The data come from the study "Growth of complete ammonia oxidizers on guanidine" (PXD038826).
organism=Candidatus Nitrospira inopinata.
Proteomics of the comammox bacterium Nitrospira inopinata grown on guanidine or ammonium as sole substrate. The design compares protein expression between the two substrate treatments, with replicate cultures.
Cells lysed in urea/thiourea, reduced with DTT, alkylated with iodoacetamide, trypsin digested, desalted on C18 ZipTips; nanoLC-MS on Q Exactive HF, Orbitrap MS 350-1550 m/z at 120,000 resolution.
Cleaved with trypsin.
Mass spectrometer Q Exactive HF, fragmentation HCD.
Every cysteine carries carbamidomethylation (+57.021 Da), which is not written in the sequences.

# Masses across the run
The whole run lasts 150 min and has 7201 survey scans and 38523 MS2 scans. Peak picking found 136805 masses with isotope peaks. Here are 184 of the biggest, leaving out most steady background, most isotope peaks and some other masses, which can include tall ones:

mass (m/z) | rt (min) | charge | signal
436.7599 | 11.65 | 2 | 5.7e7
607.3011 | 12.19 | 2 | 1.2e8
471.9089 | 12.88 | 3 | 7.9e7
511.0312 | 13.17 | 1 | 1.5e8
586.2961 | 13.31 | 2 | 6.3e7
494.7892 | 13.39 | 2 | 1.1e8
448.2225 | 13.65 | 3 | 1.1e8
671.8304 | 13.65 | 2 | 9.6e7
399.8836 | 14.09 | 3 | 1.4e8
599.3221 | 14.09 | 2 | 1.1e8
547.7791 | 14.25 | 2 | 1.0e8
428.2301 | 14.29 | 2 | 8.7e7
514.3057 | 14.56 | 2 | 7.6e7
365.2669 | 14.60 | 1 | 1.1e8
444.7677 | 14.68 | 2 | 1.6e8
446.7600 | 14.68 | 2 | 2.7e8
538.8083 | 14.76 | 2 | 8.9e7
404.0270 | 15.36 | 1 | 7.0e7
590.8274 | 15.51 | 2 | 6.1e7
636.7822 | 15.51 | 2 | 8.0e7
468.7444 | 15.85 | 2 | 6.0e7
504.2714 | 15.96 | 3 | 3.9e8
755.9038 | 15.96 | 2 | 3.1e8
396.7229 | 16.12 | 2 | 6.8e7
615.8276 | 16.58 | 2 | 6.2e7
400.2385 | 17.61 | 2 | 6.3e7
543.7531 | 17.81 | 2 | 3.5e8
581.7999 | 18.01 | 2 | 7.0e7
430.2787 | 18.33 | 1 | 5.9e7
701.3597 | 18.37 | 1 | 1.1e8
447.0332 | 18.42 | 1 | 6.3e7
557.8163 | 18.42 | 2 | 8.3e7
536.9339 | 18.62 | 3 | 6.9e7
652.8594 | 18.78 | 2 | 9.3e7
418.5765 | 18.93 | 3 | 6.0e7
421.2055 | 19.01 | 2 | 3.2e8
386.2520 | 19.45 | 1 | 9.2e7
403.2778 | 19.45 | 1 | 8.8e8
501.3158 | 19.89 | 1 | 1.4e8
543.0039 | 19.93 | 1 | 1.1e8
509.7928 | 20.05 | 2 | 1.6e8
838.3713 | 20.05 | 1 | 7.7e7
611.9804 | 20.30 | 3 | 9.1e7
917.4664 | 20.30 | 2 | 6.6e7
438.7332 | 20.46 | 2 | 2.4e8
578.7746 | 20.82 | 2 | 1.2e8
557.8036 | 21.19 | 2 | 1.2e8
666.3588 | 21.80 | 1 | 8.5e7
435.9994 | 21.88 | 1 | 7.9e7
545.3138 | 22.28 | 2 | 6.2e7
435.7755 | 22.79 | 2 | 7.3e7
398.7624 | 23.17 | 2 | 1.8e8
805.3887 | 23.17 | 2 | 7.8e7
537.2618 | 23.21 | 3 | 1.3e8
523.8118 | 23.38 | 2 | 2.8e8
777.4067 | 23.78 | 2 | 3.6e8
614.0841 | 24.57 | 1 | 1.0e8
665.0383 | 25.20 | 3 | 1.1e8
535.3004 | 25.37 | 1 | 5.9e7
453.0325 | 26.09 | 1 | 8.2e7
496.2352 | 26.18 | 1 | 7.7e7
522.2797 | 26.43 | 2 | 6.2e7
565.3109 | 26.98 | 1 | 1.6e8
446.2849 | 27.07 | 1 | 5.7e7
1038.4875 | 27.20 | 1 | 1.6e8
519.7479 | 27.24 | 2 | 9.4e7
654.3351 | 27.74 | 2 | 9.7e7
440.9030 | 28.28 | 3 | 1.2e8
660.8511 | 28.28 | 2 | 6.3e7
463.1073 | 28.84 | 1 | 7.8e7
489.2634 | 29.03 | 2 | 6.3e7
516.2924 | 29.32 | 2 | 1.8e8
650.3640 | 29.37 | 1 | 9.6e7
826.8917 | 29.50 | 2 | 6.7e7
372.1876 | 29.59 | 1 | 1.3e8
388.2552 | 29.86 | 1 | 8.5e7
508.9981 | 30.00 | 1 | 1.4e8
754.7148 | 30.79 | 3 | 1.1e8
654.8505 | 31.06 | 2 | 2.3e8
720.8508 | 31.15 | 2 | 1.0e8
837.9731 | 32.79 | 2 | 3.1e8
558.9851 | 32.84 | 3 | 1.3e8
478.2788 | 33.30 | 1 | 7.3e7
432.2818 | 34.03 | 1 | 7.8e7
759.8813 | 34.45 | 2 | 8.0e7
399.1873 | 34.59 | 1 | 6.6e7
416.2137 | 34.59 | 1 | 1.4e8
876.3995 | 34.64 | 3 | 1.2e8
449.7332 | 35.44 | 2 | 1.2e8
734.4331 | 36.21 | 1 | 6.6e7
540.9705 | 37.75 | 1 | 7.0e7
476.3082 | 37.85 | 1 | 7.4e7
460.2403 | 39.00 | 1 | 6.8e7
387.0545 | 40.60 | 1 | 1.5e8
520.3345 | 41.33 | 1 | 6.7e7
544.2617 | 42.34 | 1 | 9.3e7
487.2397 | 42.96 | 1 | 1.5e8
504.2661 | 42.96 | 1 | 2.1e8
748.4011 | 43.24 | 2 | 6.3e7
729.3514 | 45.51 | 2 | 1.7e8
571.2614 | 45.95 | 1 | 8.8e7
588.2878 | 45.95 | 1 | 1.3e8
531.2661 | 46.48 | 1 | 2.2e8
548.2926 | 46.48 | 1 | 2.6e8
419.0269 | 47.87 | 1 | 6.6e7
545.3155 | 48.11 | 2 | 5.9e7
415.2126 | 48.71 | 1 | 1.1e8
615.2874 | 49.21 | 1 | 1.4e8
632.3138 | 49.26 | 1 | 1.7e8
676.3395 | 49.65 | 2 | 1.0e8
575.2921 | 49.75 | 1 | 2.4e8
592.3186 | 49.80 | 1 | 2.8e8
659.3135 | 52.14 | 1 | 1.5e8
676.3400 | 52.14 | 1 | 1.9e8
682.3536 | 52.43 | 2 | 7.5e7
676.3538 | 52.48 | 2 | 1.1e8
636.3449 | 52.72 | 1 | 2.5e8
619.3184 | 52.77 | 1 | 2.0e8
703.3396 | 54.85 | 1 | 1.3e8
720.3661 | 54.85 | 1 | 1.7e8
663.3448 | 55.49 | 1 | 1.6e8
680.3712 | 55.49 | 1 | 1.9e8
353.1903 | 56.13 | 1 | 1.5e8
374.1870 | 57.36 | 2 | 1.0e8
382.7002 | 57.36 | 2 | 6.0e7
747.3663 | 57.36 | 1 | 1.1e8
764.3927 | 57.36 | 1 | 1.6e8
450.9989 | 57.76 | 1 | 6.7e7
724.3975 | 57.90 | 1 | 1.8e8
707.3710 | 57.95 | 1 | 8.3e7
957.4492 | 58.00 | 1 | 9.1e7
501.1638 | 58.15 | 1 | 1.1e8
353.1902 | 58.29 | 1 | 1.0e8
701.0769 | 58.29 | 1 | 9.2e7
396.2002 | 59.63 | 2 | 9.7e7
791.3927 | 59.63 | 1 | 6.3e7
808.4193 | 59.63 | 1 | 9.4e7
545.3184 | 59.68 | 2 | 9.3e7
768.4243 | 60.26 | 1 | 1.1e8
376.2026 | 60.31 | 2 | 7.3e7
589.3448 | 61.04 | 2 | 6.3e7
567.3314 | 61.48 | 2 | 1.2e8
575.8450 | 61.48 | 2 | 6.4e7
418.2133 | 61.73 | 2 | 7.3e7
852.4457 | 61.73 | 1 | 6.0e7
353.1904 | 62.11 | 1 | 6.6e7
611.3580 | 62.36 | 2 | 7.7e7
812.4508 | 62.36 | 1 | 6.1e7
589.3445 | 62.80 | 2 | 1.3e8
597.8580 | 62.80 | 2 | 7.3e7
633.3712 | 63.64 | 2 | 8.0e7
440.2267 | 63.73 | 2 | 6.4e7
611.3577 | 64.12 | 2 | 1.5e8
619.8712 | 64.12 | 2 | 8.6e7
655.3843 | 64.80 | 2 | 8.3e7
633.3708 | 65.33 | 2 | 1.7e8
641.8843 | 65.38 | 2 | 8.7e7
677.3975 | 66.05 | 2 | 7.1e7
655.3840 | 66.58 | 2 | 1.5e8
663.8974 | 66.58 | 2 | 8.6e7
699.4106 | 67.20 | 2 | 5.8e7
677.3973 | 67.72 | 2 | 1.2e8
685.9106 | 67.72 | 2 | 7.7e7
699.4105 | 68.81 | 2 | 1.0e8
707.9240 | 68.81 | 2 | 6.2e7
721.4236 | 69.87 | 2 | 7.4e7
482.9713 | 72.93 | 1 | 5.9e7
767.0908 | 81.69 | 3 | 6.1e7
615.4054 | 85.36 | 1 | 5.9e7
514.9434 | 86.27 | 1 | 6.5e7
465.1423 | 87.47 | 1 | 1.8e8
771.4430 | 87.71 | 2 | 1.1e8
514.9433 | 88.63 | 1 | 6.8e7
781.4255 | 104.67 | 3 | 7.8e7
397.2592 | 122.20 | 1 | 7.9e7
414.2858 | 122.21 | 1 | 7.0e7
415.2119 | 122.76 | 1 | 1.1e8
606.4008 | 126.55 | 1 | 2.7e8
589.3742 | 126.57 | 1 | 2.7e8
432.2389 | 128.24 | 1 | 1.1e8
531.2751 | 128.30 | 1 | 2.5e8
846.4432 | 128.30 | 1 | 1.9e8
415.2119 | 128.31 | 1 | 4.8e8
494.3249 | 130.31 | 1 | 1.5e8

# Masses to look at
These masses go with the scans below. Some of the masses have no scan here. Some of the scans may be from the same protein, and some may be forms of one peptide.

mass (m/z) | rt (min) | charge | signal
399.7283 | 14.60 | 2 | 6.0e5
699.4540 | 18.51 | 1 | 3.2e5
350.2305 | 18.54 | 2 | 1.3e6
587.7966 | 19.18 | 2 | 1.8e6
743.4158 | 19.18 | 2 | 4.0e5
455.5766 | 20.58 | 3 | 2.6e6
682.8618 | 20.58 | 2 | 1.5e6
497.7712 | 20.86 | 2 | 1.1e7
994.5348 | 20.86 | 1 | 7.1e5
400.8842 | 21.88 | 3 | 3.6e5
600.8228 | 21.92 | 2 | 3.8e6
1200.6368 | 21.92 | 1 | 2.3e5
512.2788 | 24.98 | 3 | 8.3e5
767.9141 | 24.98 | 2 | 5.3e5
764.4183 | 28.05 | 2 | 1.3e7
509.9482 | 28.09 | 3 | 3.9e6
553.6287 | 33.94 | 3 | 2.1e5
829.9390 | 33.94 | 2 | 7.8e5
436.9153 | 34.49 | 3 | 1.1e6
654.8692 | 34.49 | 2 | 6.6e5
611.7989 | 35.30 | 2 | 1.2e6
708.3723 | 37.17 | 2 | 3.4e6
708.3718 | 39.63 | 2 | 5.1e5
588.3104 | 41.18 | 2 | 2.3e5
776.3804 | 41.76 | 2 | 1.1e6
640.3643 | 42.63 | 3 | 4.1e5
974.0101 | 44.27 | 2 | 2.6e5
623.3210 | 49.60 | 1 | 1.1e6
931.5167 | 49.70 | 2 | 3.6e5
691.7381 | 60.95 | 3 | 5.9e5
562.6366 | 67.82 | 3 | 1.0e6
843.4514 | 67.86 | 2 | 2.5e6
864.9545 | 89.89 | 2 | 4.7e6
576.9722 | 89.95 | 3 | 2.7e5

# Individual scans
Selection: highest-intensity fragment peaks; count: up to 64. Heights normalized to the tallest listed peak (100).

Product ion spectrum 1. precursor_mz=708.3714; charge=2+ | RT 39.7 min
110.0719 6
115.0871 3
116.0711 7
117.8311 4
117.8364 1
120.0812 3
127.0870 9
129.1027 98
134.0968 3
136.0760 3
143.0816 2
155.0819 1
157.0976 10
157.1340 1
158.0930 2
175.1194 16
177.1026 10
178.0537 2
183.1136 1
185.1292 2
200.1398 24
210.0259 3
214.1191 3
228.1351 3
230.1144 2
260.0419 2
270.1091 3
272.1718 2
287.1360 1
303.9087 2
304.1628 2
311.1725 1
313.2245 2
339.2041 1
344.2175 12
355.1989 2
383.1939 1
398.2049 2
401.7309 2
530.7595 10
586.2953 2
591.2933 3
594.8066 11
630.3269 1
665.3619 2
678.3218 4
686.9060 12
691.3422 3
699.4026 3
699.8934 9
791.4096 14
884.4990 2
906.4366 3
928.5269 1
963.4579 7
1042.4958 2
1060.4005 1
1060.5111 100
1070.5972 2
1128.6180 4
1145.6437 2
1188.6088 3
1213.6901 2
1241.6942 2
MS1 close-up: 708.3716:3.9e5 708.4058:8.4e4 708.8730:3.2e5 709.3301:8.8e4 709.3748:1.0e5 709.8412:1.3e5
Assignment: (carb)-LAKPGDLSGMVER
Posterior probability: 90%
Could also be: none close
Fragment matches: y1 = 175.12, y2 = 304.16, y5 = 591.29, y6 = 678.32, y7 = 791.41, y8 = 906.44, y9 = 963.46, y10 = 1060.51, y10^2+ = 530.76, y11 = 1188.61, y11^2+ = 594.81, y12^2+ = 630.33, b1 = 157.10, b2 = 228.14, y1-17 = 158.09, y2-17 = 287.14, y10-18 = 1042.50, y11-17^2+ = 586.30, b3-17 = 339.20, a1 = 129.10, a2 = 200.14, int(PG-28) = 127.09, int(PG) = 155.08, int(PGD) = 270.11, int(PGDL) = 383.19, int(KPGD) = 398.20

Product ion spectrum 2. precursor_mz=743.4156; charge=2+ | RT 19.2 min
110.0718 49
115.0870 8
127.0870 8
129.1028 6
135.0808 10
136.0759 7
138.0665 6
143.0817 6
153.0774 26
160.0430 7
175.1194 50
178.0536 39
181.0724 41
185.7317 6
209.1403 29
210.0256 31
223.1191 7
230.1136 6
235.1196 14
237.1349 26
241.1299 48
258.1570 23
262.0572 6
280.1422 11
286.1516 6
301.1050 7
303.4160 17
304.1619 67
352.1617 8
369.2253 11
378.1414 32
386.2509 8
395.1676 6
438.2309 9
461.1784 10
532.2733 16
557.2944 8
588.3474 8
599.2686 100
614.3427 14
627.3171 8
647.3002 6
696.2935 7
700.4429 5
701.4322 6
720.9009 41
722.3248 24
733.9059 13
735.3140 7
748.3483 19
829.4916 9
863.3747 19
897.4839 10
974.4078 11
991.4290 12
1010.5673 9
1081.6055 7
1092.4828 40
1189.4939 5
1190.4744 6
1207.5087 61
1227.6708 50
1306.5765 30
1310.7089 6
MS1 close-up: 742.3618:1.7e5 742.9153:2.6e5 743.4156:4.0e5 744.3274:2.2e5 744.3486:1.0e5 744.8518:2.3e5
Assignment: TRPTAEQIIATQR as its M+1 isotope
Posterior probability: 99%
Could also be: none close
Fragment matches: y1 = 175.12, y5 = 588.35, y6 = 701.43, y7 = 829.49, y11 = 1227.67, y11^2+ = 614.34, b2 = 258.16, b8 = 897.48, b9 = 1010.57, b10 = 1081.61, b12 = 1310.71, y2-17 = 286.15, y10-17^2+ = 557.29, b2-17 = 241.13, precursor-18^2+ = 733.91

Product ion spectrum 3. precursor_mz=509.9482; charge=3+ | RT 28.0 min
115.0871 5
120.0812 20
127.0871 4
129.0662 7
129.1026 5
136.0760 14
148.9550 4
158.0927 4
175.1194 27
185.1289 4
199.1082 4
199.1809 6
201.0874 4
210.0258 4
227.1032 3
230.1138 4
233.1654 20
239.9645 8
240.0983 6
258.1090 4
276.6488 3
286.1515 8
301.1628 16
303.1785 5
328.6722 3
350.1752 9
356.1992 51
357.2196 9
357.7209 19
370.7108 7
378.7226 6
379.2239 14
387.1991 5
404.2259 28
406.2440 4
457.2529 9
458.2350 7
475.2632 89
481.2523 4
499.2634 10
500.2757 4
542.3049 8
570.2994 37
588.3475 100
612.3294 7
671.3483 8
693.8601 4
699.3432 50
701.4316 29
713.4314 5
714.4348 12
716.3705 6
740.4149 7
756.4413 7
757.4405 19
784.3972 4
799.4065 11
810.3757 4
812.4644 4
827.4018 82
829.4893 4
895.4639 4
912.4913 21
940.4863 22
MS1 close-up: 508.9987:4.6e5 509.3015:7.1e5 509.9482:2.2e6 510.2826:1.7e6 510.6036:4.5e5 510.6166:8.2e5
Assignment: (carb)-TRPTAEQIIATQR
Posterior probability: 85%
Could also be: none close
Fragment matches: y1 = 175.12, y2 = 303.18, y3 = 404.23, y4 = 475.26, y5 = 588.35, y6 = 701.43, y7 = 829.49, b2 = 301.16, b4 = 499.26, b5 = 570.30, b6 = 699.34, b6^2+ = 350.18, b7 = 827.40, b8 = 940.49, y1-17 = 158.09, y2-17 = 286.15, y3-17 = 387.20, y4-18 = 457.25, y4-17 = 458.24, y7-17 = 812.46, y7-18^2+ = 406.24, b4-18 = 481.25, b5-18^2+ = 276.65, b7-17 = 810.38, a5 = 542.30, a6 = 671.35, a7 = 799.41, a8 = 912.49, int(IA) = 185.13, int(PT) = 199.11, int(AE) = 201.09, int(TQ) = 230.11, int(EQ-18) = 240.10, int(EQ) = 258.11

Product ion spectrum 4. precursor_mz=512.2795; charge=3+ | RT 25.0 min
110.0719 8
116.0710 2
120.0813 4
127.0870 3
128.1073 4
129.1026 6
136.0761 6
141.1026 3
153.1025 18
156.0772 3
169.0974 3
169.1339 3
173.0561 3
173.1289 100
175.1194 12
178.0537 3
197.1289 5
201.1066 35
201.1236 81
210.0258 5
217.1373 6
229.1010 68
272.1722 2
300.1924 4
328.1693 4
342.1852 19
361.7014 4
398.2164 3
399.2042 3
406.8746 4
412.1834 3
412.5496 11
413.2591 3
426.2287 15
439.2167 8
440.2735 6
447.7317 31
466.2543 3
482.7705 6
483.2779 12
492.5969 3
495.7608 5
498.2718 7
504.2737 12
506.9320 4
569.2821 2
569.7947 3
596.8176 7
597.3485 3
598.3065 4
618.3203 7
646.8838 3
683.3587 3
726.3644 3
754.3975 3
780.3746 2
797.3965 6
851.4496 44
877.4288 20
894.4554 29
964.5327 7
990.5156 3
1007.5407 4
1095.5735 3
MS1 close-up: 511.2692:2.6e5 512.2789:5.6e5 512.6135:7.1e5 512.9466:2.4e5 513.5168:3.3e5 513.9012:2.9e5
Assignment: TVVPMLPAQDHK(carb)R
Posterior probability: 90%
Could also be: none close
Fragment matches: y1 = 175.12, y3 = 483.28, y4 = 598.31, y5 = 726.36, y6 = 797.40, y6^2+ = 399.20, y7 = 894.46, y7^2+ = 447.73, y8 = 1007.54, y8^2+ = 504.27, y9^2+ = 569.79, y10^2+ = 618.32, y10^3+ = 412.55, b2 = 201.12, b3 = 300.19, y3-17 = 466.25, y6-17 = 780.37, y7-17 = 877.43, y7-17^2+ = 439.22, y8-17 = 990.52, y8-17^2+ = 495.76, a2 = 173.13, int(PA-28) = 141.10, int(PA) = 169.10, int(VP-28) = 169.13, int(VP) = 197.13, int(PM-28) = 201.11, int(PM) = 229.10, int(VPM) = 328.17, int(PML) = 342.19, int(PAQD) = 412.18, immonium H = 110.07

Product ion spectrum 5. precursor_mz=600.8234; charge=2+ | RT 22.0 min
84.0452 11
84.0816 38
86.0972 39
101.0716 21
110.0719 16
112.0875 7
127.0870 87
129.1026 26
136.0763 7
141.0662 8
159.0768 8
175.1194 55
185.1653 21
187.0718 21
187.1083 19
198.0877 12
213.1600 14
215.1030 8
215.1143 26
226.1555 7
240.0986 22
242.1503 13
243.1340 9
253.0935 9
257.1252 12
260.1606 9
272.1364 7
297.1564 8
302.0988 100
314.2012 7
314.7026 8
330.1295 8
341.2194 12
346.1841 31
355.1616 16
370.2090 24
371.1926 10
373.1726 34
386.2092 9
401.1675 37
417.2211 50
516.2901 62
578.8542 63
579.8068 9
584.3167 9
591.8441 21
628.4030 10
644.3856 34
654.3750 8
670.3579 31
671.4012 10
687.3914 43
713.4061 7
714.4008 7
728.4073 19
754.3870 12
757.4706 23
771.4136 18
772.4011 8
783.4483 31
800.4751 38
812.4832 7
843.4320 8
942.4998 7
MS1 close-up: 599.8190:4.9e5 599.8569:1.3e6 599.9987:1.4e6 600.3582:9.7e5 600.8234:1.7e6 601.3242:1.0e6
Assignment: ADDVIK(carb)VAGNR
Posterior probability: 90%
Could also be: none close
Fragment matches: y1 = 175.12, y3 = 346.18, y4 = 417.22, y5 = 516.29, y6 = 687.39, y7 = 800.48, b2 = 187.07, b3 = 302.10, b4 = 401.17, y2-17 = 272.14, y6-17 = 670.36, y7-17 = 783.45, a2 = 159.08, a4 = 373.17, int(VI-28) = 185.17, int(DV-28) = 187.11, int(VI) = 213.16, int(DV) = 215.10, int(DDV) = 330.13, immonium L/I = 86.10, immonium R-17 = 112.09

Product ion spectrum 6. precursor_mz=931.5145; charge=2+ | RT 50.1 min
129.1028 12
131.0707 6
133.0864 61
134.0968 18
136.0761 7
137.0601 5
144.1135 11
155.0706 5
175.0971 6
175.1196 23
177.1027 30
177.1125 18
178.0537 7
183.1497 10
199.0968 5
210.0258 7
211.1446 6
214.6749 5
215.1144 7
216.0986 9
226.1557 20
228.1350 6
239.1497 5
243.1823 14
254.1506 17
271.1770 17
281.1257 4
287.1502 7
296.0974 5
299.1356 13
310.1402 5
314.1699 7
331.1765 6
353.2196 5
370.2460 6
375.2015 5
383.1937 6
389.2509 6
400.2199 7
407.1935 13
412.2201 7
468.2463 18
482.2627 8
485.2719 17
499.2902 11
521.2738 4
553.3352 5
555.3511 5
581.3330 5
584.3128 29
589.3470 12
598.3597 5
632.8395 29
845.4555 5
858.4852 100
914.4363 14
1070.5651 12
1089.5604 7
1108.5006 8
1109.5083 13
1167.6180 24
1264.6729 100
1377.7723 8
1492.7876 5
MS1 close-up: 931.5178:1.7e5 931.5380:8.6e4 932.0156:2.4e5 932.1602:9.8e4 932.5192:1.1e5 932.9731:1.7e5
Assignment: K(carb)VVDLPPPDPTAPGIFR
Posterior probability: 80%
Could also be: (carb)-KVVDLPPPDPTAPGIFR (5%)
Fragment matches (best match): y1 = 175.12, y5 = 589.35, y8 = 858.49, y10 = 1070.57, y11 = 1167.62, y11^2+ = 584.31, y12 = 1264.67, y12^2+ = 632.84, y14 = 1492.79, b2 = 271.18, b3 = 370.25, b4 = 485.27, b5 = 598.36, b2-17 = 254.15, b3-17 = 353.22, b4-17 = 468.25, b5-17 = 581.33, a1 = 144.11, a2 = 243.18, int(LP-28) = 183.15, int(LP) = 211.14, int(PPD) = 310.14, int(VVD) = 314.17, int(PPPD) = 407.19

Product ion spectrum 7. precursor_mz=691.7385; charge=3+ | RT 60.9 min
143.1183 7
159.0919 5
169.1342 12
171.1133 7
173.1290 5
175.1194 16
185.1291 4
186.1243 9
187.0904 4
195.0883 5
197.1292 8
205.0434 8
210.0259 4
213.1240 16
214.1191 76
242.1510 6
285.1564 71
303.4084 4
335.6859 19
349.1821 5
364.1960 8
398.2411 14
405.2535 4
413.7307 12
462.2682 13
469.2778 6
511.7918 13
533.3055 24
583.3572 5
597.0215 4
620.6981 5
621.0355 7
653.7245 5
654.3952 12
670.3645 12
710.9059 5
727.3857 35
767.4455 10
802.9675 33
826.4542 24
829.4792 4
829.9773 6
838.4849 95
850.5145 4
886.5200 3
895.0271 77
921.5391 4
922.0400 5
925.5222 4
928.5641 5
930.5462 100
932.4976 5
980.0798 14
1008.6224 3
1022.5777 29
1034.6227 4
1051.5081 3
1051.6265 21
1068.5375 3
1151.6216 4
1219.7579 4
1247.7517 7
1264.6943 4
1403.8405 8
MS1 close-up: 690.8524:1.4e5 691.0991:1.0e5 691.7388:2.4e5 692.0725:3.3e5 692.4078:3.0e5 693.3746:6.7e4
Assignment: (carb)-AVALAALRLEPVVGHALSSR
Posterior probability: 90%
Could also be: none close
Fragment matches: y1 = 175.12, y3 = 349.18, y4 = 462.27, y5 = 533.31, y6 = 670.36, y6^2+ = 335.69, y7 = 727.39, y7^2+ = 364.20, y8 = 826.45, y8^2+ = 413.73, y9 = 925.52, y10 = 1022.58, y10^2+ = 511.79, y11 = 1151.62, y12 = 1264.69, y13^2+ = 710.91, y14^2+ = 767.45, y15^2+ = 802.97, y16^2+ = 838.48, y17^2+ = 895.03, y17^3+ = 597.02, y18^2+ = 930.55, y18^3+ = 620.70, y19^2+ = 980.08, y19^3+ = 653.72, b2 = 214.12, b3 = 285.16, b4 = 398.24, b5 = 469.28, b8^2+ = 405.25, b10 = 1051.63, b12 = 1247.75, b14 = 1403.84, y16-18^2+ = 829.48, y16-17^2+ = 829.98, y17-17^2+ = 886.52, y18-18^2+ = 921.54, y18-17^2+ = 922.04, a2 = 186.12, a12 = 1219.76, int(VA-28) = 143.12, int(PV-28) = 169.13, int(VA) = 171.11, int(AL) = 185.13, int(GH) = 195.09, int(PV) = 197.13, y18^3+ M+1 = 621.04

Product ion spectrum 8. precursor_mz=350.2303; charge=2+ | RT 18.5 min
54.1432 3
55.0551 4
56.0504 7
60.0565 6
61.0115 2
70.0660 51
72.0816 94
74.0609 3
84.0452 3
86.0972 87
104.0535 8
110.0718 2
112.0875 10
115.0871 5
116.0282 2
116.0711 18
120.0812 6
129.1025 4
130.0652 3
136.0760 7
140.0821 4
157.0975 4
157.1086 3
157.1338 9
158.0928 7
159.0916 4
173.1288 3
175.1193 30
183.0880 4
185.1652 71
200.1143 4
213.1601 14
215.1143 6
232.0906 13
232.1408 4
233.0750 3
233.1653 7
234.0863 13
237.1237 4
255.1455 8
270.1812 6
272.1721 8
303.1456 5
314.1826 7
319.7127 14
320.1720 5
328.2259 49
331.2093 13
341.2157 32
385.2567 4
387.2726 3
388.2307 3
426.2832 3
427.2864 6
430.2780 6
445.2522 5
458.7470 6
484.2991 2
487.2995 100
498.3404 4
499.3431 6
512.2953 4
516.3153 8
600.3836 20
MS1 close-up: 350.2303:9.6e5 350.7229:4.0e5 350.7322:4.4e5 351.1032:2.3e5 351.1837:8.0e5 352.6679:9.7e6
Assignment: VLGVVGR
Posterior probability: 99%
Could also be: none close
Fragment matches: y1 = 175.12, y2 = 232.14, y3 = 331.21, y4 = 430.28, y5 = 487.30, y6 = 600.38, b2 = 213.16, b3 = 270.18, y1-18 = 157.11, y1-17 = 158.09, y2-17 = 215.11, y3-17 = 314.18, a2 = 185.17, int(GV-28) = 129.10, int(GV) = 157.10, immonium V = 72.08, immonium L/I = 86.10, immonium R-17 = 112.09

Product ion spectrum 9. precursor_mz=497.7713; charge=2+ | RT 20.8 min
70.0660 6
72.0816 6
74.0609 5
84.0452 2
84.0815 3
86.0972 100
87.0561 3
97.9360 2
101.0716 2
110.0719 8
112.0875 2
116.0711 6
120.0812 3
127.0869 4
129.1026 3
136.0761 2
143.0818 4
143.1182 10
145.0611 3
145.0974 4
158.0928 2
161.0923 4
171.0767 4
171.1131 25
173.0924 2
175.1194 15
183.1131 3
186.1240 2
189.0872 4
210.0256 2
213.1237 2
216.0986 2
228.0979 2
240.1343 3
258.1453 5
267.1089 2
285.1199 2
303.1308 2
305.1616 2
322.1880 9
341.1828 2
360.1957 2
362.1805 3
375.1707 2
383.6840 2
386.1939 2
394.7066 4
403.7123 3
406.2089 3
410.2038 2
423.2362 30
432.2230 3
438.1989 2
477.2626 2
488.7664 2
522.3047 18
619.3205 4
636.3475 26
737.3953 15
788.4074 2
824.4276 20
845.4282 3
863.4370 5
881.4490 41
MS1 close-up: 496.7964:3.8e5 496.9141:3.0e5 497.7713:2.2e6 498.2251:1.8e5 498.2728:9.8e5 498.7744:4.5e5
Assignment: LGSTNVTFR
Posterior probability: 99%
Could also be: none close
Fragment matches: y1 = 175.12, y2 = 322.19, y3 = 423.24, y4 = 522.30, y5 = 636.35, y6 = 737.40, y7 = 824.43, y8 = 881.45, b2 = 171.11, b3 = 258.15, y1-17 = 158.09, y2-17 = 305.16, y3-17 = 406.21, y5-17 = 619.32, y6-18^2+ = 360.20, y7-18^2+ = 403.71, y8-18 = 863.44, y8-18^2+ = 432.22, b3-18 = 240.13, b4-18 = 341.18, a2 = 143.12, precursor-18^2+ = 488.77, int(GS) = 145.06, int(ST-28) = 161.09, int(ST-18) = 171.08, int(ST) = 189.09, int(TN) = 216.10, int(STN-18) = 285.12, int(STN) = 303.13, immonium V = 72.08, immonium T = 74.06, immonium L/I = 86.10, immonium N = 87.06, immonium R-17 = 112.09, immonium F = 120.08

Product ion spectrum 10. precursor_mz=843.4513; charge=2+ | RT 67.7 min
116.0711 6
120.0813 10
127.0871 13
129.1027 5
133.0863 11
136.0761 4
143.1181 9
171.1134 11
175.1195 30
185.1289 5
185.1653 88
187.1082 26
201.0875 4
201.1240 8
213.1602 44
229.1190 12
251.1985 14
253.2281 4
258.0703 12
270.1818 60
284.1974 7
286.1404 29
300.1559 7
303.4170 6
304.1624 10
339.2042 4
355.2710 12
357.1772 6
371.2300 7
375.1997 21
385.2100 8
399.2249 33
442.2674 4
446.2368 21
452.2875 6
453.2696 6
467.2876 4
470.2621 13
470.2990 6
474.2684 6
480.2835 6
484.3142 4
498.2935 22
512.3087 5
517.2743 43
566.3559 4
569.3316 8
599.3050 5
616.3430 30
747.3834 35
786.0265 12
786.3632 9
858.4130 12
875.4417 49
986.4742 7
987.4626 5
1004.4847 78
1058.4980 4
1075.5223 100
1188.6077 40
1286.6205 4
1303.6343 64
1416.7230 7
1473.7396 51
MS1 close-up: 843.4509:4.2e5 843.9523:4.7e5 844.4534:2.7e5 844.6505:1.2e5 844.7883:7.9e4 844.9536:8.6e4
Assignment: VIGLDLAEQMVAAAER
Posterior probability: 99%
Could also be: none close
Fragment matches: y1 = 175.12, y2 = 304.16, y3 = 375.20, y4 = 446.24, y5 = 517.27, y6 = 616.34, y7 = 747.38, y8 = 875.44, y9 = 1004.48, y10 = 1075.52, y11 = 1188.61, y12 = 1303.63, y13 = 1416.72, y14 = 1473.74, b2 = 213.16, b3 = 270.18, b5 = 498.29, y8-17 = 858.41, y9-18 = 986.47, y9-17 = 987.46, y10-17 = 1058.50, b5-18 = 480.28, a2 = 185.17, a5 = 470.30, int(IG-28) = 143.12, int(IG) = 171.11, int(LA) = 185.13, int(AE) = 201.09, int(LD-28) = 201.12, int(LD) = 229.12, int(IGL) = 284.20, int(GLD) = 286.14, int(DLA) = 300.16, int(IGLD) = 399.22

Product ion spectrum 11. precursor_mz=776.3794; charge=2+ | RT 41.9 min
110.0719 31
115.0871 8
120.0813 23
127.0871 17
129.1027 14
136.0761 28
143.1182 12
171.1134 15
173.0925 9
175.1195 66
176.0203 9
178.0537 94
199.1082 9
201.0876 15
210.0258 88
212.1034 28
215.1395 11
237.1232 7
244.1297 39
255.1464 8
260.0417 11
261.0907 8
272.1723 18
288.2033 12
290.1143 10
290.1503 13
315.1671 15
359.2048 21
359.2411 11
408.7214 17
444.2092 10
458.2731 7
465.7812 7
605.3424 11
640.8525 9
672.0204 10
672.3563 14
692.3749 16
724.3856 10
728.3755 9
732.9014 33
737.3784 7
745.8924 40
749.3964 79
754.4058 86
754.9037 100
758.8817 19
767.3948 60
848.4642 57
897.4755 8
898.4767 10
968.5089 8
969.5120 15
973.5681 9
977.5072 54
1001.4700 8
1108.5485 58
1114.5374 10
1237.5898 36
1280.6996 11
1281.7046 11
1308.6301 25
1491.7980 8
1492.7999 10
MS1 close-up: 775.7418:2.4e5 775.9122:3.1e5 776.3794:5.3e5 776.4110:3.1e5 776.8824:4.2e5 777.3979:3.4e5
Assignment: SGVAEMEVGSFVSPR
Posterior probability: 99%
Could also be: none close
Fragment matches: y1 = 175.12, y2 = 272.17, y3 = 359.20, y4 = 458.27, y5 = 605.34, y6 = 692.37, y7 = 749.40, y8 = 848.46, y9 = 977.51, y10 = 1108.55, y11 = 1237.59, y12 = 1308.63, b3 = 244.13, b4 = 315.17, b5 = 444.21, y2-17 = 255.15, immonium F = 120.08

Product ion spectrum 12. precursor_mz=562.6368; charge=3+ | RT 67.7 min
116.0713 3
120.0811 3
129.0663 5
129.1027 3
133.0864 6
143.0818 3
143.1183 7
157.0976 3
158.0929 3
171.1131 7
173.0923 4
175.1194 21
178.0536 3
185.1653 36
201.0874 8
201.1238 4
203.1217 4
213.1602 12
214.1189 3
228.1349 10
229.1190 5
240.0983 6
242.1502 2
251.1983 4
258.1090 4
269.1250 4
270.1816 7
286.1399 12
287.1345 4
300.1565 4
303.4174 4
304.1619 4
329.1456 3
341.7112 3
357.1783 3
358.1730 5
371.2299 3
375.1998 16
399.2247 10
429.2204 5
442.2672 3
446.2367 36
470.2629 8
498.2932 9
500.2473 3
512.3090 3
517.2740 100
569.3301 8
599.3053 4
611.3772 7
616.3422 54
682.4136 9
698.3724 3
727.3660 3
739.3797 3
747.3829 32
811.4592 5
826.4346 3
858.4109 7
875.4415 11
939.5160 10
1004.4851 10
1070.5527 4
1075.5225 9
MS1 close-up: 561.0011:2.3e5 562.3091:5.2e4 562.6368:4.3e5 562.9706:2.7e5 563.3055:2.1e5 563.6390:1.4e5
The same neutral mass as scan 10, in a different charge state and at about the same time. Shared peaks include that scan's y3, y4, y5, y6, y7, y8, y9 and y10.
Assignment: VIGLDLAEQMVAAAER
Posterior probability: 99%
Could also be: none close
Fragment matches: y1 = 175.12, y2 = 304.16, y3 = 375.20, y4 = 446.24, y5 = 517.27, y6 = 616.34, y7 = 747.38, y8 = 875.44, y9 = 1004.49, y10 = 1075.52, b2 = 213.16, b3 = 270.18, b5 = 498.29, b6 = 611.38, b7 = 682.41, b8 = 811.46, b9 = 939.52, b10 = 1070.55, y1-17 = 158.09, y2-17 = 287.13, y3-17 = 358.17, y5-17 = 500.25, y8-17 = 858.41, y8-18^2+ = 429.22, a2 = 185.17, int(AA) = 143.08, int(IG-28) = 143.12, int(IG) = 171.11, int(AE-28) = 173.09, int(AE) = 201.09, int(LD-28) = 201.12, int(AAA) = 214.12, int(LD) = 229.12, int(EQ-18) = 240.10, int(VAA) = 242.15, int(EQ) = 258.11, int(GLD) = 286.14, int(DLA) = 300.16, int(AEQ) = 329.15, int(IGLD) = 399.22

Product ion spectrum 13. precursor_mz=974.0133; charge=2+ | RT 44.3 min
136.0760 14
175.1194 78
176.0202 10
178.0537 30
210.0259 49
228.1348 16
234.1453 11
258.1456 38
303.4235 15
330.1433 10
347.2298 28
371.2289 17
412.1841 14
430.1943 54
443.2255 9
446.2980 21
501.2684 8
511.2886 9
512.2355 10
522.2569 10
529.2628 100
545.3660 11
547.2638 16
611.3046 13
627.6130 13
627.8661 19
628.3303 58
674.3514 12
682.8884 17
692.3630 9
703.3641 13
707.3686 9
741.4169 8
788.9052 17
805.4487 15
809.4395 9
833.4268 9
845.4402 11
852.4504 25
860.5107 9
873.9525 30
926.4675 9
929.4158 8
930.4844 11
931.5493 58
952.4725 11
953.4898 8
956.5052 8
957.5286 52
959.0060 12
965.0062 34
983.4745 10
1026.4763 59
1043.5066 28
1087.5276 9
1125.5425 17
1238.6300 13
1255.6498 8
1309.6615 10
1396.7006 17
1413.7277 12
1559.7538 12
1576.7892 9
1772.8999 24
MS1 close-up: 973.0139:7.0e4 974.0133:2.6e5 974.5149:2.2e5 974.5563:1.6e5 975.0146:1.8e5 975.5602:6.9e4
Assignment: SGILYSALVPNERGWER
Posterior probability: 99%
Could also be: none close
Fragment matches: y1 = 175.12, y4 = 547.26, y5 = 703.36, y8 = 1043.51, y8^2+ = 522.26, y10 = 1255.65, y10^2+ = 628.33, y12 = 1413.73, y12^2+ = 707.37, y13 = 1576.79, y13^2+ = 788.91, y14^2+ = 845.44, y16^2+ = 930.48, b3 = 258.15, b4 = 371.23, b7 = 692.36, b8 = 805.45, b16 = 1772.90, y7-17 = 929.42, y8-17 = 1026.48, y9-17 = 1125.54, y10-17 = 1238.63, y11-17 = 1309.66, y12-17 = 1396.70, y13-17 = 1559.75, b7-18 = 674.35, precursor-18^2+ = 965.01, immonium Y = 136.08

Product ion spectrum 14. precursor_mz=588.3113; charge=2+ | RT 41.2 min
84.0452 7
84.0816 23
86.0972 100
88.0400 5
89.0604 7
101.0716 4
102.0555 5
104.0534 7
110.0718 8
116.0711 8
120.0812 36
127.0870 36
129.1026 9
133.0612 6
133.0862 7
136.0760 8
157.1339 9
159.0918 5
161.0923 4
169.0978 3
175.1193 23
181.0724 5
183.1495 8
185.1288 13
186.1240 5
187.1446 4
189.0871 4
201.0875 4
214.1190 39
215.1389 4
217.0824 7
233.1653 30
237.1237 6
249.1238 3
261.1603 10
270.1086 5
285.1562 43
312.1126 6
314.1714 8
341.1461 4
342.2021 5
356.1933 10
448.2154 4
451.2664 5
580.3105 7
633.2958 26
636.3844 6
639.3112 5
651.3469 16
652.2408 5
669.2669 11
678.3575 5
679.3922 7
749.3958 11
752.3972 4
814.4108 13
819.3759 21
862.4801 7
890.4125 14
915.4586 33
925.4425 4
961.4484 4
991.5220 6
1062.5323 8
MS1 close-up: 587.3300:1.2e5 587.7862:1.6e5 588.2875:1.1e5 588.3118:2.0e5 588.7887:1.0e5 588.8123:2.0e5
Assignment: IFTYAELYR
Posterior probability: 99%
Could also be: none close
Fragment matches: y1 = 175.12, y3 = 451.27, y4 = 580.31, y5 = 651.35, y6 = 814.41, y7 = 915.46, y8 = 1062.53, b2 = 261.16, a2 = 233.17, int(AEL) = 314.17, immonium E-18 = 84.05, immonium L/I = 86.10, immonium E = 102.06, immonium F = 120.08, immonium Y = 136.08

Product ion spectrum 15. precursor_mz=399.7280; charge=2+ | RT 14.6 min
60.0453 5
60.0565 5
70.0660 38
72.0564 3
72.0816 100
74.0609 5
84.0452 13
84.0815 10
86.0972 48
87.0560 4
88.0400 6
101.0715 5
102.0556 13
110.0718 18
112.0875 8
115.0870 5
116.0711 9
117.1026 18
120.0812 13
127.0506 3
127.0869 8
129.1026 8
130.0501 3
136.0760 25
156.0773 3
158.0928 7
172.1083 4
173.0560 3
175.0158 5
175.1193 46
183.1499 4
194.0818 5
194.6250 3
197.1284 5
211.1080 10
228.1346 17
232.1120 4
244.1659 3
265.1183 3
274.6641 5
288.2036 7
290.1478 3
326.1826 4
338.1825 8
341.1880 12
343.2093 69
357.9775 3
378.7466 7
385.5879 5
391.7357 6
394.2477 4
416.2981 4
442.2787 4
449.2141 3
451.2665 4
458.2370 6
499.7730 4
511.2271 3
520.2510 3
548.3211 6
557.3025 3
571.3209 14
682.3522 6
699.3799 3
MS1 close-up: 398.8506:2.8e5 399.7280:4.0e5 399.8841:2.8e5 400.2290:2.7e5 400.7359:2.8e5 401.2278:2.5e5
Assignment: VQLDPAR
Posterior probability: 90%
Could also be: none close
Fragment matches: y1 = 175.12, y3 = 343.21, y4 = 458.24, y5 = 571.32, y6 = 699.38, b2 = 228.13, y1-17 = 158.09, y3-17 = 326.18, y6-17 = 682.35, y6-18^2+ = 341.19, b2-17 = 211.11, immonium P = 70.07, immonium V = 72.08, immonium Q-17 = 84.05, immonium L/I = 86.10, immonium D = 88.04, immonium Q = 101.07, immonium R-17 = 112.09

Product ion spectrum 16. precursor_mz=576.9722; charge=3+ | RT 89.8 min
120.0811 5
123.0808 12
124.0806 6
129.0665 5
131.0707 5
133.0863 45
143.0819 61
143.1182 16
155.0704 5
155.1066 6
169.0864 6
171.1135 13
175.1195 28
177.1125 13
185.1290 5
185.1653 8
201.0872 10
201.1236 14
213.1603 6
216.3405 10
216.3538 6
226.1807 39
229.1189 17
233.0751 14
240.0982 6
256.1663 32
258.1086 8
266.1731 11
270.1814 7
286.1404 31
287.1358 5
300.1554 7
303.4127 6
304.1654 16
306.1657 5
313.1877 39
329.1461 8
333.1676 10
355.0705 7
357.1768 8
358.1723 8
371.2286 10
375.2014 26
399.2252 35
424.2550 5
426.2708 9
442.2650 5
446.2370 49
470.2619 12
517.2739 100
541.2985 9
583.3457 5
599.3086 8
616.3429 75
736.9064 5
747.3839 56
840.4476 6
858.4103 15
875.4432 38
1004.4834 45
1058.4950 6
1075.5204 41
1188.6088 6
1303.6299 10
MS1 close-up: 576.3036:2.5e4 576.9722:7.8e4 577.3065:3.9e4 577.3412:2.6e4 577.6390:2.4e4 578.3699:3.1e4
Against scan 12, this peptide measures about 43.01 Da heavier. Shared peaks include scan 12's y3, y4, y5, y6, y7, y8, y9 and y10. Moved by the same mass: scan 12's b2 to 256.17, b3 to 313.19, b5 to 541.30.
Assignment: (carb)-VIGLDLAEQMVAAAER
Posterior probability: 85%
Could also be: none close
Fragment matches: y1 = 175.12, y2 = 304.17, y3 = 375.20, y4 = 446.24, y5 = 517.27, y6 = 616.34, y7 = 747.38, y8 = 875.44, y9 = 1004.48, y10 = 1075.52, y11 = 1188.61, y12 = 1303.63, b1 = 143.08, b2 = 256.17, b3 = 313.19, b4 = 426.27, b5 = 541.30, y2-17 = 287.14, y3-17 = 358.17, y8-17 = 858.41, y10-17 = 1058.50, int(IG-28) = 143.12, int(IG) = 171.11, int(LA) = 185.13, int(AE) = 201.09, int(LD-28) = 201.12, int(LD) = 229.12, int(EQ-18) = 240.10, int(EQ) = 258.11, int(GLD) = 286.14, int(DLA) = 300.16, int(AEQ) = 329.15, int(IGLD) = 399.23

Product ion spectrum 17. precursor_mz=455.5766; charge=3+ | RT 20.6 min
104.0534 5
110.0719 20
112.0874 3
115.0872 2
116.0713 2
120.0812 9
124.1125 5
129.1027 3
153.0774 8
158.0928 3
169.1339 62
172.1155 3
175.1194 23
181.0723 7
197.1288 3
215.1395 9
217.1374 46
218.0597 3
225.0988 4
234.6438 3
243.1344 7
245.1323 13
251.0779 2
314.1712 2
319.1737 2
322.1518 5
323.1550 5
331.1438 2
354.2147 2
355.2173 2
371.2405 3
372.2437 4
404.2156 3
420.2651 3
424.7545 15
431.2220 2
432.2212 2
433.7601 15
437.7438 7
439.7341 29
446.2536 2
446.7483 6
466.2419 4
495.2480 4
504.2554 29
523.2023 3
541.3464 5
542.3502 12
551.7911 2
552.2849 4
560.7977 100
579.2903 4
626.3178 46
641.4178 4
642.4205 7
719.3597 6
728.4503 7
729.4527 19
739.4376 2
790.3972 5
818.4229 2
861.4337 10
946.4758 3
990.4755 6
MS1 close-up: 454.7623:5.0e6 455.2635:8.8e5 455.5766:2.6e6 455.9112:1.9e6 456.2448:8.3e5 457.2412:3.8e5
Assignment: LMLEAANRYQR
Posterior probability: 99%
Could also be: none close
Fragment matches: y1 = 175.12, y3 = 466.24, y6^2+ = 404.22, y7^2+ = 439.73, y8^2+ = 504.26, y9^2+ = 560.80, y10^2+ = 626.32, b2 = 245.13, y1-17 = 158.09, y5-17 = 719.36, y6-17 = 790.40, y7-17 = 861.43, y7-17^2+ = 431.22, y8-17 = 990.48, y8-18^2+ = 495.25, y9-18^2+ = 551.79, y9-17^2+ = 552.28, a2 = 217.14, int(LE-28) = 215.14, int(LE) = 243.13, int(LEA) = 314.17, immonium M = 104.05, immonium R-17 = 112.09

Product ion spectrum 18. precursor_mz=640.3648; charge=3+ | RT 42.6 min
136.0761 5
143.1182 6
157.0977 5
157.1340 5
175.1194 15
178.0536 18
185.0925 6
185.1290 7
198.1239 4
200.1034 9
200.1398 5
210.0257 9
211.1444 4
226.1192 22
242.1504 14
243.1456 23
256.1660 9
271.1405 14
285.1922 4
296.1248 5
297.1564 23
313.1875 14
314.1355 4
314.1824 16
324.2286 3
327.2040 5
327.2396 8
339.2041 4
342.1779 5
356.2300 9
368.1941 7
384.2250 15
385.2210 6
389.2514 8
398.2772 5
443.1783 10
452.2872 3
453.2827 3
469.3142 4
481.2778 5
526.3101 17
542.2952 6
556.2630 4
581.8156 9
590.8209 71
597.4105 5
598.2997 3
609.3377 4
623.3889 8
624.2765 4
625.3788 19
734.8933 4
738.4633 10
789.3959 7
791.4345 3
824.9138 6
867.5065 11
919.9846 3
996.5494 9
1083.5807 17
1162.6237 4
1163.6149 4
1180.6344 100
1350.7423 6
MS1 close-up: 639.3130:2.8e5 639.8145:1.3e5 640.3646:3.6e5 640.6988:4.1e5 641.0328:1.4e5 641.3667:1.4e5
Assignment: AK(carb)AALAGIPSEEIVHTLR
Posterior probability: 65%
Could also be: (carb)-AKAALAGIPSEEIVHTLR (25%)
Fragment matches (best match): y1 = 175.12, y3 = 389.25, y4 = 526.31, y5 = 625.38, y6 = 738.46, y7 = 867.51, y8 = 996.55, y9 = 1083.58, y9^2+ = 542.30, y10 = 1180.63, y10^2+ = 590.82, y12 = 1350.74, b2 = 243.15, b3 = 314.18, b4 = 385.22, y10-18 = 1162.62, y10-18^2+ = 581.82, b2-17 = 226.12, b3-17 = 297.16, b4-17 = 368.19, b5-17 = 481.28, b7-17 = 609.34, b12-18 = 1163.61, int(PS-28) = 157.10, int(AL-28) = 157.13, int(PS) = 185.09, int(AL) = 185.13, int(IP) = 211.14, int(LAG) = 242.15, int(AAL) = 256.17, int(PSE-18) = 296.12, int(ALAG) = 313.19, int(PSE) = 314.14, int(AALA) = 327.20, int(AGIP) = 339.20, int(PSEE) = 443.18, int(PSEEI) = 556.26

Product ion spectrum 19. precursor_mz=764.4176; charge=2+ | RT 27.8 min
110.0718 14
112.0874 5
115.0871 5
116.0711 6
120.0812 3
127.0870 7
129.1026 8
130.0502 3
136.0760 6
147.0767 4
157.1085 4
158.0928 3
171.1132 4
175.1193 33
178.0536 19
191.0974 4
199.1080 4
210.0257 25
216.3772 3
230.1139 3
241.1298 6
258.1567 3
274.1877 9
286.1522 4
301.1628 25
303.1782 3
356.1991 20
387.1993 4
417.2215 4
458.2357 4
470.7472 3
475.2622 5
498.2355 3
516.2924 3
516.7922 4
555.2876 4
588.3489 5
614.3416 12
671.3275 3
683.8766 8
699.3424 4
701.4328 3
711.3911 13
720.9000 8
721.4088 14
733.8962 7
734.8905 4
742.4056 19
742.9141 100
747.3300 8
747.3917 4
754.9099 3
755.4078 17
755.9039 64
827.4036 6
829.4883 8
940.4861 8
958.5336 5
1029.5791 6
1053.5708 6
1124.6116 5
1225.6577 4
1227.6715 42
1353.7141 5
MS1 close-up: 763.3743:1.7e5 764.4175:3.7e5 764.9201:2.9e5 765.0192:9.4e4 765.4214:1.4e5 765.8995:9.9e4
Same neutral mass as scan 3, in a different charge state and at about the same time. Shared peaks include scan 3's b7, b8, y1, y2, y4, y5, y6 and y7.
Assignment: (carb)-TRPTAEQIIATQR
Posterior probability: 75%
Could also be: none close
Fragment matches: y1 = 175.12, y2 = 303.18, y4 = 475.26, y5 = 588.35, y6 = 701.43, y7 = 829.49, y8 = 958.53, y9 = 1029.58, y11 = 1227.67, y11^2+ = 614.34, b2 = 301.16, b6 = 699.34, b7 = 827.40, b8 = 940.49, b8^2+ = 470.75, b9 = 1053.57, b10 = 1124.61, b11 = 1225.66, b12 = 1353.71, y1-18 = 157.11, y1-17 = 158.09, y2-17 = 286.15, y3-17 = 387.20, y4-17 = 458.24, y12-17^2+ = 683.88, precursor-18^2+ = 755.41, precursor-17^2+ = 755.90, int(PT-28) = 171.11, int(PT) = 199.11, int(TQ) = 230.11, immonium R-17 = 112.09

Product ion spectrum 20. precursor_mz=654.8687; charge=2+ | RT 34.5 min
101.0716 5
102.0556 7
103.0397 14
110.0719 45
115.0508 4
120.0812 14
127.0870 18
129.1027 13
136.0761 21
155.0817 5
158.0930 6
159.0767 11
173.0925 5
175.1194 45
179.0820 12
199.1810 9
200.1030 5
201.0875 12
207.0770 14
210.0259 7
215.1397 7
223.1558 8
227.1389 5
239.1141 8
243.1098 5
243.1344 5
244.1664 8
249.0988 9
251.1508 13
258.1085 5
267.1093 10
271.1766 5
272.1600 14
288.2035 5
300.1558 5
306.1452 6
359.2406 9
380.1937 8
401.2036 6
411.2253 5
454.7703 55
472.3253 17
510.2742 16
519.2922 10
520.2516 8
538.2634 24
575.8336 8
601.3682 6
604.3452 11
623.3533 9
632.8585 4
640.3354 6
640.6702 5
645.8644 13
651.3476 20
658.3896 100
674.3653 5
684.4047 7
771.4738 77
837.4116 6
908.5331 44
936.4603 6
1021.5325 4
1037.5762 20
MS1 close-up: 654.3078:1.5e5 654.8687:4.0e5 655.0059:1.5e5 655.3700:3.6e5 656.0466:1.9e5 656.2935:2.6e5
Assignment: TGLEHLGEIALR
Posterior probability: 99%
Could also be: none close
Fragment matches: y1 = 175.12, y2 = 288.20, y3 = 359.24, y4 = 472.33, y5 = 601.37, y6 = 658.39, y7 = 771.47, y8 = 908.53, y8^2+ = 454.77, y9 = 1037.58, y9^2+ = 519.29, y10^2+ = 575.83, y11^2+ = 604.35, b2 = 159.08, b3 = 272.16, b4 = 401.20, b5 = 538.26, b6 = 651.35, b8 = 837.41, b10 = 1021.53, y1-17 = 158.09, y2-17 = 271.18, b5-18 = 520.25, a3 = 244.17, a6 = 623.35, precursor-18^2+ = 645.86, int(LE-28) = 215.14, int(HL-28) = 223.16, int(EH-28) = 239.11, int(LE) = 243.13, int(EH-18) = 249.10, int(HL) = 251.15, int(EH) = 267.11, int(GLE) = 300.16, int(LEH) = 380.19, immonium E = 102.06, immonium H = 110.07

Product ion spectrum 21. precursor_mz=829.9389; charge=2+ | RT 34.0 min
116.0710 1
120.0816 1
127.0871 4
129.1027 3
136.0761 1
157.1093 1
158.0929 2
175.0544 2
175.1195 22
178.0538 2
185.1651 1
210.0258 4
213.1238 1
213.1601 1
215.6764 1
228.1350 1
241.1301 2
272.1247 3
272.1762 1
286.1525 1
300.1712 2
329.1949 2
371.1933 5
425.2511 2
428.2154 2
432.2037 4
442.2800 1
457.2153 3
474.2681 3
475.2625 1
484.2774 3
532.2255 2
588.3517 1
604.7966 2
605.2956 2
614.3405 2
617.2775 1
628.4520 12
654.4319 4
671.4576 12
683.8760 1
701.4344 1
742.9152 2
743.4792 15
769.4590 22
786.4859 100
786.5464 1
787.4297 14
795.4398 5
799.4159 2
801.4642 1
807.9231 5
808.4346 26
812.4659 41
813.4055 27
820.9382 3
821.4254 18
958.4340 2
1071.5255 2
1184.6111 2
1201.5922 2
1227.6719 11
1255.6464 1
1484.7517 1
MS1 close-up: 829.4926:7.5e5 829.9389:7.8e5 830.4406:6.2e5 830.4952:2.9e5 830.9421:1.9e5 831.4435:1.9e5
Relative to scan 3, the neutral mass is about 131.04 Da heavier. Shared peaks include scan 3's y1, y4, y5 and y6. Moved by the same mass: scan 3's b2 to 432.20 (b3 here), b7 to 958.43 (b8 here), b8 to 1071.53 (b9 here).
Assignment: (carb)-MTRPTAEQIIATQR
Posterior probability: 85%
Could also be: none close
Fragment matches: y1 = 175.12, y4 = 475.26, y5 = 588.35, y6 = 701.43, y11 = 1227.67, y11^2+ = 614.34, y13^2+ = 742.92, b1 = 175.05, b3 = 432.20, b8 = 958.43, b9 = 1071.53, b10 = 1184.61, b11 = 1255.65, b13 = 1484.75, y1-18 = 157.11, y1-17 = 158.09, y2-17 = 286.15, y7-17 = 812.47, y12-17^2+ = 683.88, precursor-18^2+ = 820.94, precursor-17^2+ = 821.43, int(EQI) = 371.19, int(EQII) = 484.28

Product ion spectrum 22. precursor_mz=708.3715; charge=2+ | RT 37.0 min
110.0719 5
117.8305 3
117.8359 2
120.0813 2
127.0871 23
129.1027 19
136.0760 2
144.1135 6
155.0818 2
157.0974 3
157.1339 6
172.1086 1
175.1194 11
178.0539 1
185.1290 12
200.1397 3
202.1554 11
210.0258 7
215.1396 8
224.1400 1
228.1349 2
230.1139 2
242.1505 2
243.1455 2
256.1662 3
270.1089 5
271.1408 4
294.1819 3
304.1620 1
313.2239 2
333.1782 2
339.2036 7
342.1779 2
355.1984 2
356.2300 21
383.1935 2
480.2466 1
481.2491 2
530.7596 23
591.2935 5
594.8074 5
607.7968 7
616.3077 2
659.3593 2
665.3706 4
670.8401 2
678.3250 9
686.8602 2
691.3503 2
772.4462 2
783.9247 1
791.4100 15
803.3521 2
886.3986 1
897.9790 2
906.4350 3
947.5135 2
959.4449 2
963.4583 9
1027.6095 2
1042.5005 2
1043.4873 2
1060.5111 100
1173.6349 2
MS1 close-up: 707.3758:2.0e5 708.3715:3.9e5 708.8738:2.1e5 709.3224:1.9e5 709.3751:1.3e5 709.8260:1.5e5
Same precursor as scan 1, but 3 min earlier. A modification may sit on another residue here, which would move the fragments between the two sites. Shared peaks include scan 1's y2, y5, y6, y7, y8, y9, y10 and y10^2+.
Assignment: LAK(carb)PGDLSGMVER
Posterior probability: 50%
Could also be: (carb)-LAKPGDLSGMVER (40%)
Fragment matches (best match): y1 = 175.12, y2 = 304.16, y5 = 591.29, y6 = 678.33, y7 = 791.41, y8 = 906.44, y9 = 963.46, y10 = 1060.51, y10^2+ = 530.76, y11^2+ = 616.31, b2 = 185.13, b3 = 356.23, y10-18 = 1042.50, y10-17 = 1043.49, y11-17^2+ = 607.80, b3-17 = 339.20, a2 = 157.13, int(PG-28) = 127.09, int(PG) = 155.08, int(AK(carb)) = 243.15, int(PGD) = 270.11, int(PGDL) = 383.19

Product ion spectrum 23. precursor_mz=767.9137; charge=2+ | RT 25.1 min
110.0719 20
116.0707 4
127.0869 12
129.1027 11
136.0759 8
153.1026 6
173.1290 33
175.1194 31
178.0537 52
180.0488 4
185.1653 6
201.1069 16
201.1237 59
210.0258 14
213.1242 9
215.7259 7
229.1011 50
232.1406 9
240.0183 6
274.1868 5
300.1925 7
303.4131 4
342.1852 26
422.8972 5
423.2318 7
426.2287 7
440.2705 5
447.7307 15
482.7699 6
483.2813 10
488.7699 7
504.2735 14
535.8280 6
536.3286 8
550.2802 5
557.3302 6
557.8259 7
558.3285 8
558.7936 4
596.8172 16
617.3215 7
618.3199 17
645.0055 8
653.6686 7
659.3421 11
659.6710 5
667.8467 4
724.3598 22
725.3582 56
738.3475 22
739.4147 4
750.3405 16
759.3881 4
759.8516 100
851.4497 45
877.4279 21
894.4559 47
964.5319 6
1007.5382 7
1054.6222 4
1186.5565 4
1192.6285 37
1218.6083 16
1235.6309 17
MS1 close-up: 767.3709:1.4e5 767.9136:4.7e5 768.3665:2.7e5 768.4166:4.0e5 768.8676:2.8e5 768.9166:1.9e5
Same neutral mass as scan 4, in a different charge state and at about the same time. The peaks in common include that scan's b3, y1, y3, y7, y7^2+, y8, y8^2+ and y10^2+.
Assignment: TVVPMLPAQDHK(carb)R
Posterior probability: 80%
Could also be: none close
Fragment matches: y1 = 175.12, y3 = 483.28, y7 = 894.46, y7^2+ = 447.73, y8 = 1007.54, y8^2+ = 504.27, y10 = 1235.63, y10^2+ = 618.32, b2 = 201.12, b3 = 300.19, y7-17 = 877.43, y10-17 = 1218.61, y11-17^2+ = 659.34, a2 = 173.13, int(PML) = 342.19, immonium H = 110.07

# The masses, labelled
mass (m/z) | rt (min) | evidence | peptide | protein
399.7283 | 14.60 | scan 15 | VQLDPAR | Putative RND-type efflux transporter, transmembrane pump (A0A0S4KQR6)
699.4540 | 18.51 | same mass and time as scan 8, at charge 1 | VLGVVGR | purD
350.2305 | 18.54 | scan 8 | VLGVVGR | purD
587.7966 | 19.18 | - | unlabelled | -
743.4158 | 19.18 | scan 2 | TRPTAEQIIATQR as its M+1 isotope | Putative Ubiquinone/menaquinone biosynthesis methyltransferase UbiE (A0A0S4KR78)
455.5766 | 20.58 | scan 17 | LMLEAANRYQR | Putative Ubiquinone/menaquinone biosynthesis methyltransferase UbiE (A0A0S4KR78)
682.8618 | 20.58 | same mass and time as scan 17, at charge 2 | LMLEAANRYQR | Putative Ubiquinone/menaquinone biosynthesis methyltransferase UbiE (A0A0S4KR78)
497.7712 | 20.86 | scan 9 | LGSTNVTFR | Putative Ubiquinone/menaquinone biosynthesis methyltransferase UbiE (A0A0S4KR78)
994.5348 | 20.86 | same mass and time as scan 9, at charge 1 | LGSTNVTFR | Putative Ubiquinone/menaquinone biosynthesis methyltransferase UbiE (A0A0S4KR78)
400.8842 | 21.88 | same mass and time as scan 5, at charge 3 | ADDVIK(carb)VAGNR | acsA
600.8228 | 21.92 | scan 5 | ADDVIK(carb)VAGNR | acsA
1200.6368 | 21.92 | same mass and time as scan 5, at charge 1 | ADDVIK(carb)VAGNR | acsA
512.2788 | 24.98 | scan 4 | TVVPMLPAQDHK(carb)R | purD
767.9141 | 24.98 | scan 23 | TVVPMLPAQDHK(carb)R (uncertain) | purD, if the peptide is right
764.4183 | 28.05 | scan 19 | (carb)-TRPTAEQIIATQR (uncertain) | Putative Ubiquinone/menaquinone biosynthesis methyltransferase UbiE (A0A0S4KR78), if the peptide is right
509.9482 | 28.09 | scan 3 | (carb)-TRPTAEQIIATQR | Putative Ubiquinone/menaquinone biosynthesis methyltransferase UbiE (A0A0S4KR78)
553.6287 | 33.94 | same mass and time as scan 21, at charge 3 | (carb)-MTRPTAEQIIATQR | Putative Ubiquinone/menaquinone biosynthesis methyltransferase UbiE (A0A0S4KR78)
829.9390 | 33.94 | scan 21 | (carb)-MTRPTAEQIIATQR | Putative Ubiquinone/menaquinone biosynthesis methyltransferase UbiE (A0A0S4KR78)
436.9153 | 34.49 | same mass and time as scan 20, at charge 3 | TGLEHLGEIALR | Putative RND-type efflux transporter, transmembrane pump (A0A0S4KQR6)
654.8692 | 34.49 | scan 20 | TGLEHLGEIALR | Putative RND-type efflux transporter, transmembrane pump (A0A0S4KQR6)
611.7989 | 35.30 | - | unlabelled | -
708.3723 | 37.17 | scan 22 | LAK(carb)PGDLSGMVER (site uncertain) | Putative Ubiquinone/menaquinone biosynthesis methyltransferase UbiE (A0A0S4KR78)
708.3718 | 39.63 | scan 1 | (carb)-LAKPGDLSGMVER | Putative Ubiquinone/menaquinone biosynthesis methyltransferase UbiE (A0A0S4KR78)
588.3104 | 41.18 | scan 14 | IFTYAELYR | acsA
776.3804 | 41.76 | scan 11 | SGVAEMEVGSFVSPR | mvaB
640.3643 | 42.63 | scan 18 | AK(carb)AALAGIPSEEIVHTLR (site uncertain) | Putative RND-type efflux transporter, transmembrane pump (A0A0S4KQR6)
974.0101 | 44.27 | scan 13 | SGILYSALVPNERGWER | mvaB
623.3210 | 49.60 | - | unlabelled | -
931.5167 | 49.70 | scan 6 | K(carb)VVDLPPPDPTAPGIFR (site uncertain) | Putative Ubiquinone/menaquinone biosynthesis methyltransferase UbiE (A0A0S4KR78)
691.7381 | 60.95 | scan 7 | (carb)-AVALAALRLEPVVGHALSSR | mvaB
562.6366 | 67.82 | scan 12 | VIGLDLAEQMVAAAER | Putative Ubiquinone/menaquinone biosynthesis methyltransferase UbiE (A0A0S4KR78)
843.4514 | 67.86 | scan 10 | VIGLDLAEQMVAAAER | Putative Ubiquinone/menaquinone biosynthesis methyltransferase UbiE (A0A0S4KR78)
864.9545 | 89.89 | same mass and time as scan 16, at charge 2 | (carb)-VIGLDLAEQMVAAAER | Putative Ubiquinone/menaquinone biosynthesis methyltransferase UbiE (A0A0S4KR78)
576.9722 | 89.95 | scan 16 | (carb)-VIGLDLAEQMVAAAER | Putative Ubiquinone/menaquinone biosynthesis methyltransferase UbiE (A0A0S4KR78)

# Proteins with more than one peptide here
- Scans 1, 2, 3, 6, 9, 10, 12, 16, 17, 21 and 22: 7 peptides of Putative Ubiquinone/menaquinone biosynthesis methyltransferase UbiE (NITINOP_1526, A0A0S4KR78, Candidatus Nitrospira). These scans cover residues 1-14, 78-93, 98-106, 175-204 and 256-266 of its 285 residues. Scan 19 may belong here too.
- Scans 4 and 8: 2 peptides of Phosphoribosylamine--glycine ligase (purD, A0A0S4KT55, Candidatus Nitrospira). These scans cover residues 203-215 and 380-386 of its 422 residues. Scan 23 may belong here too.
- Scans 5 and 14: 2 peptides of Acetate--CoA ligase (acsA, A0A0S4KXB3, Candidatus Nitrospira). These scans cover residues 109-117 and 513-523 of its 629 residues.
- Scans 7, 11 and 13: 3 peptides of Hydroxymethylglutaryl-CoA lyase (mvaB, A0A0S4KRW3, Candidatus Nitrospira). These scans cover residues 51-65, 84-100 and 284-303 of its 322 residues.
- Scans 15, 18 and 20: 3 peptides of Putative RND-type efflux transporter, transmembrane pump (NITINOP_0714, A0A0S4KQR6, Candidatus Nitrospira). These scans cover residues 202-208, 775-792 and 824-835 of its 1125 residues.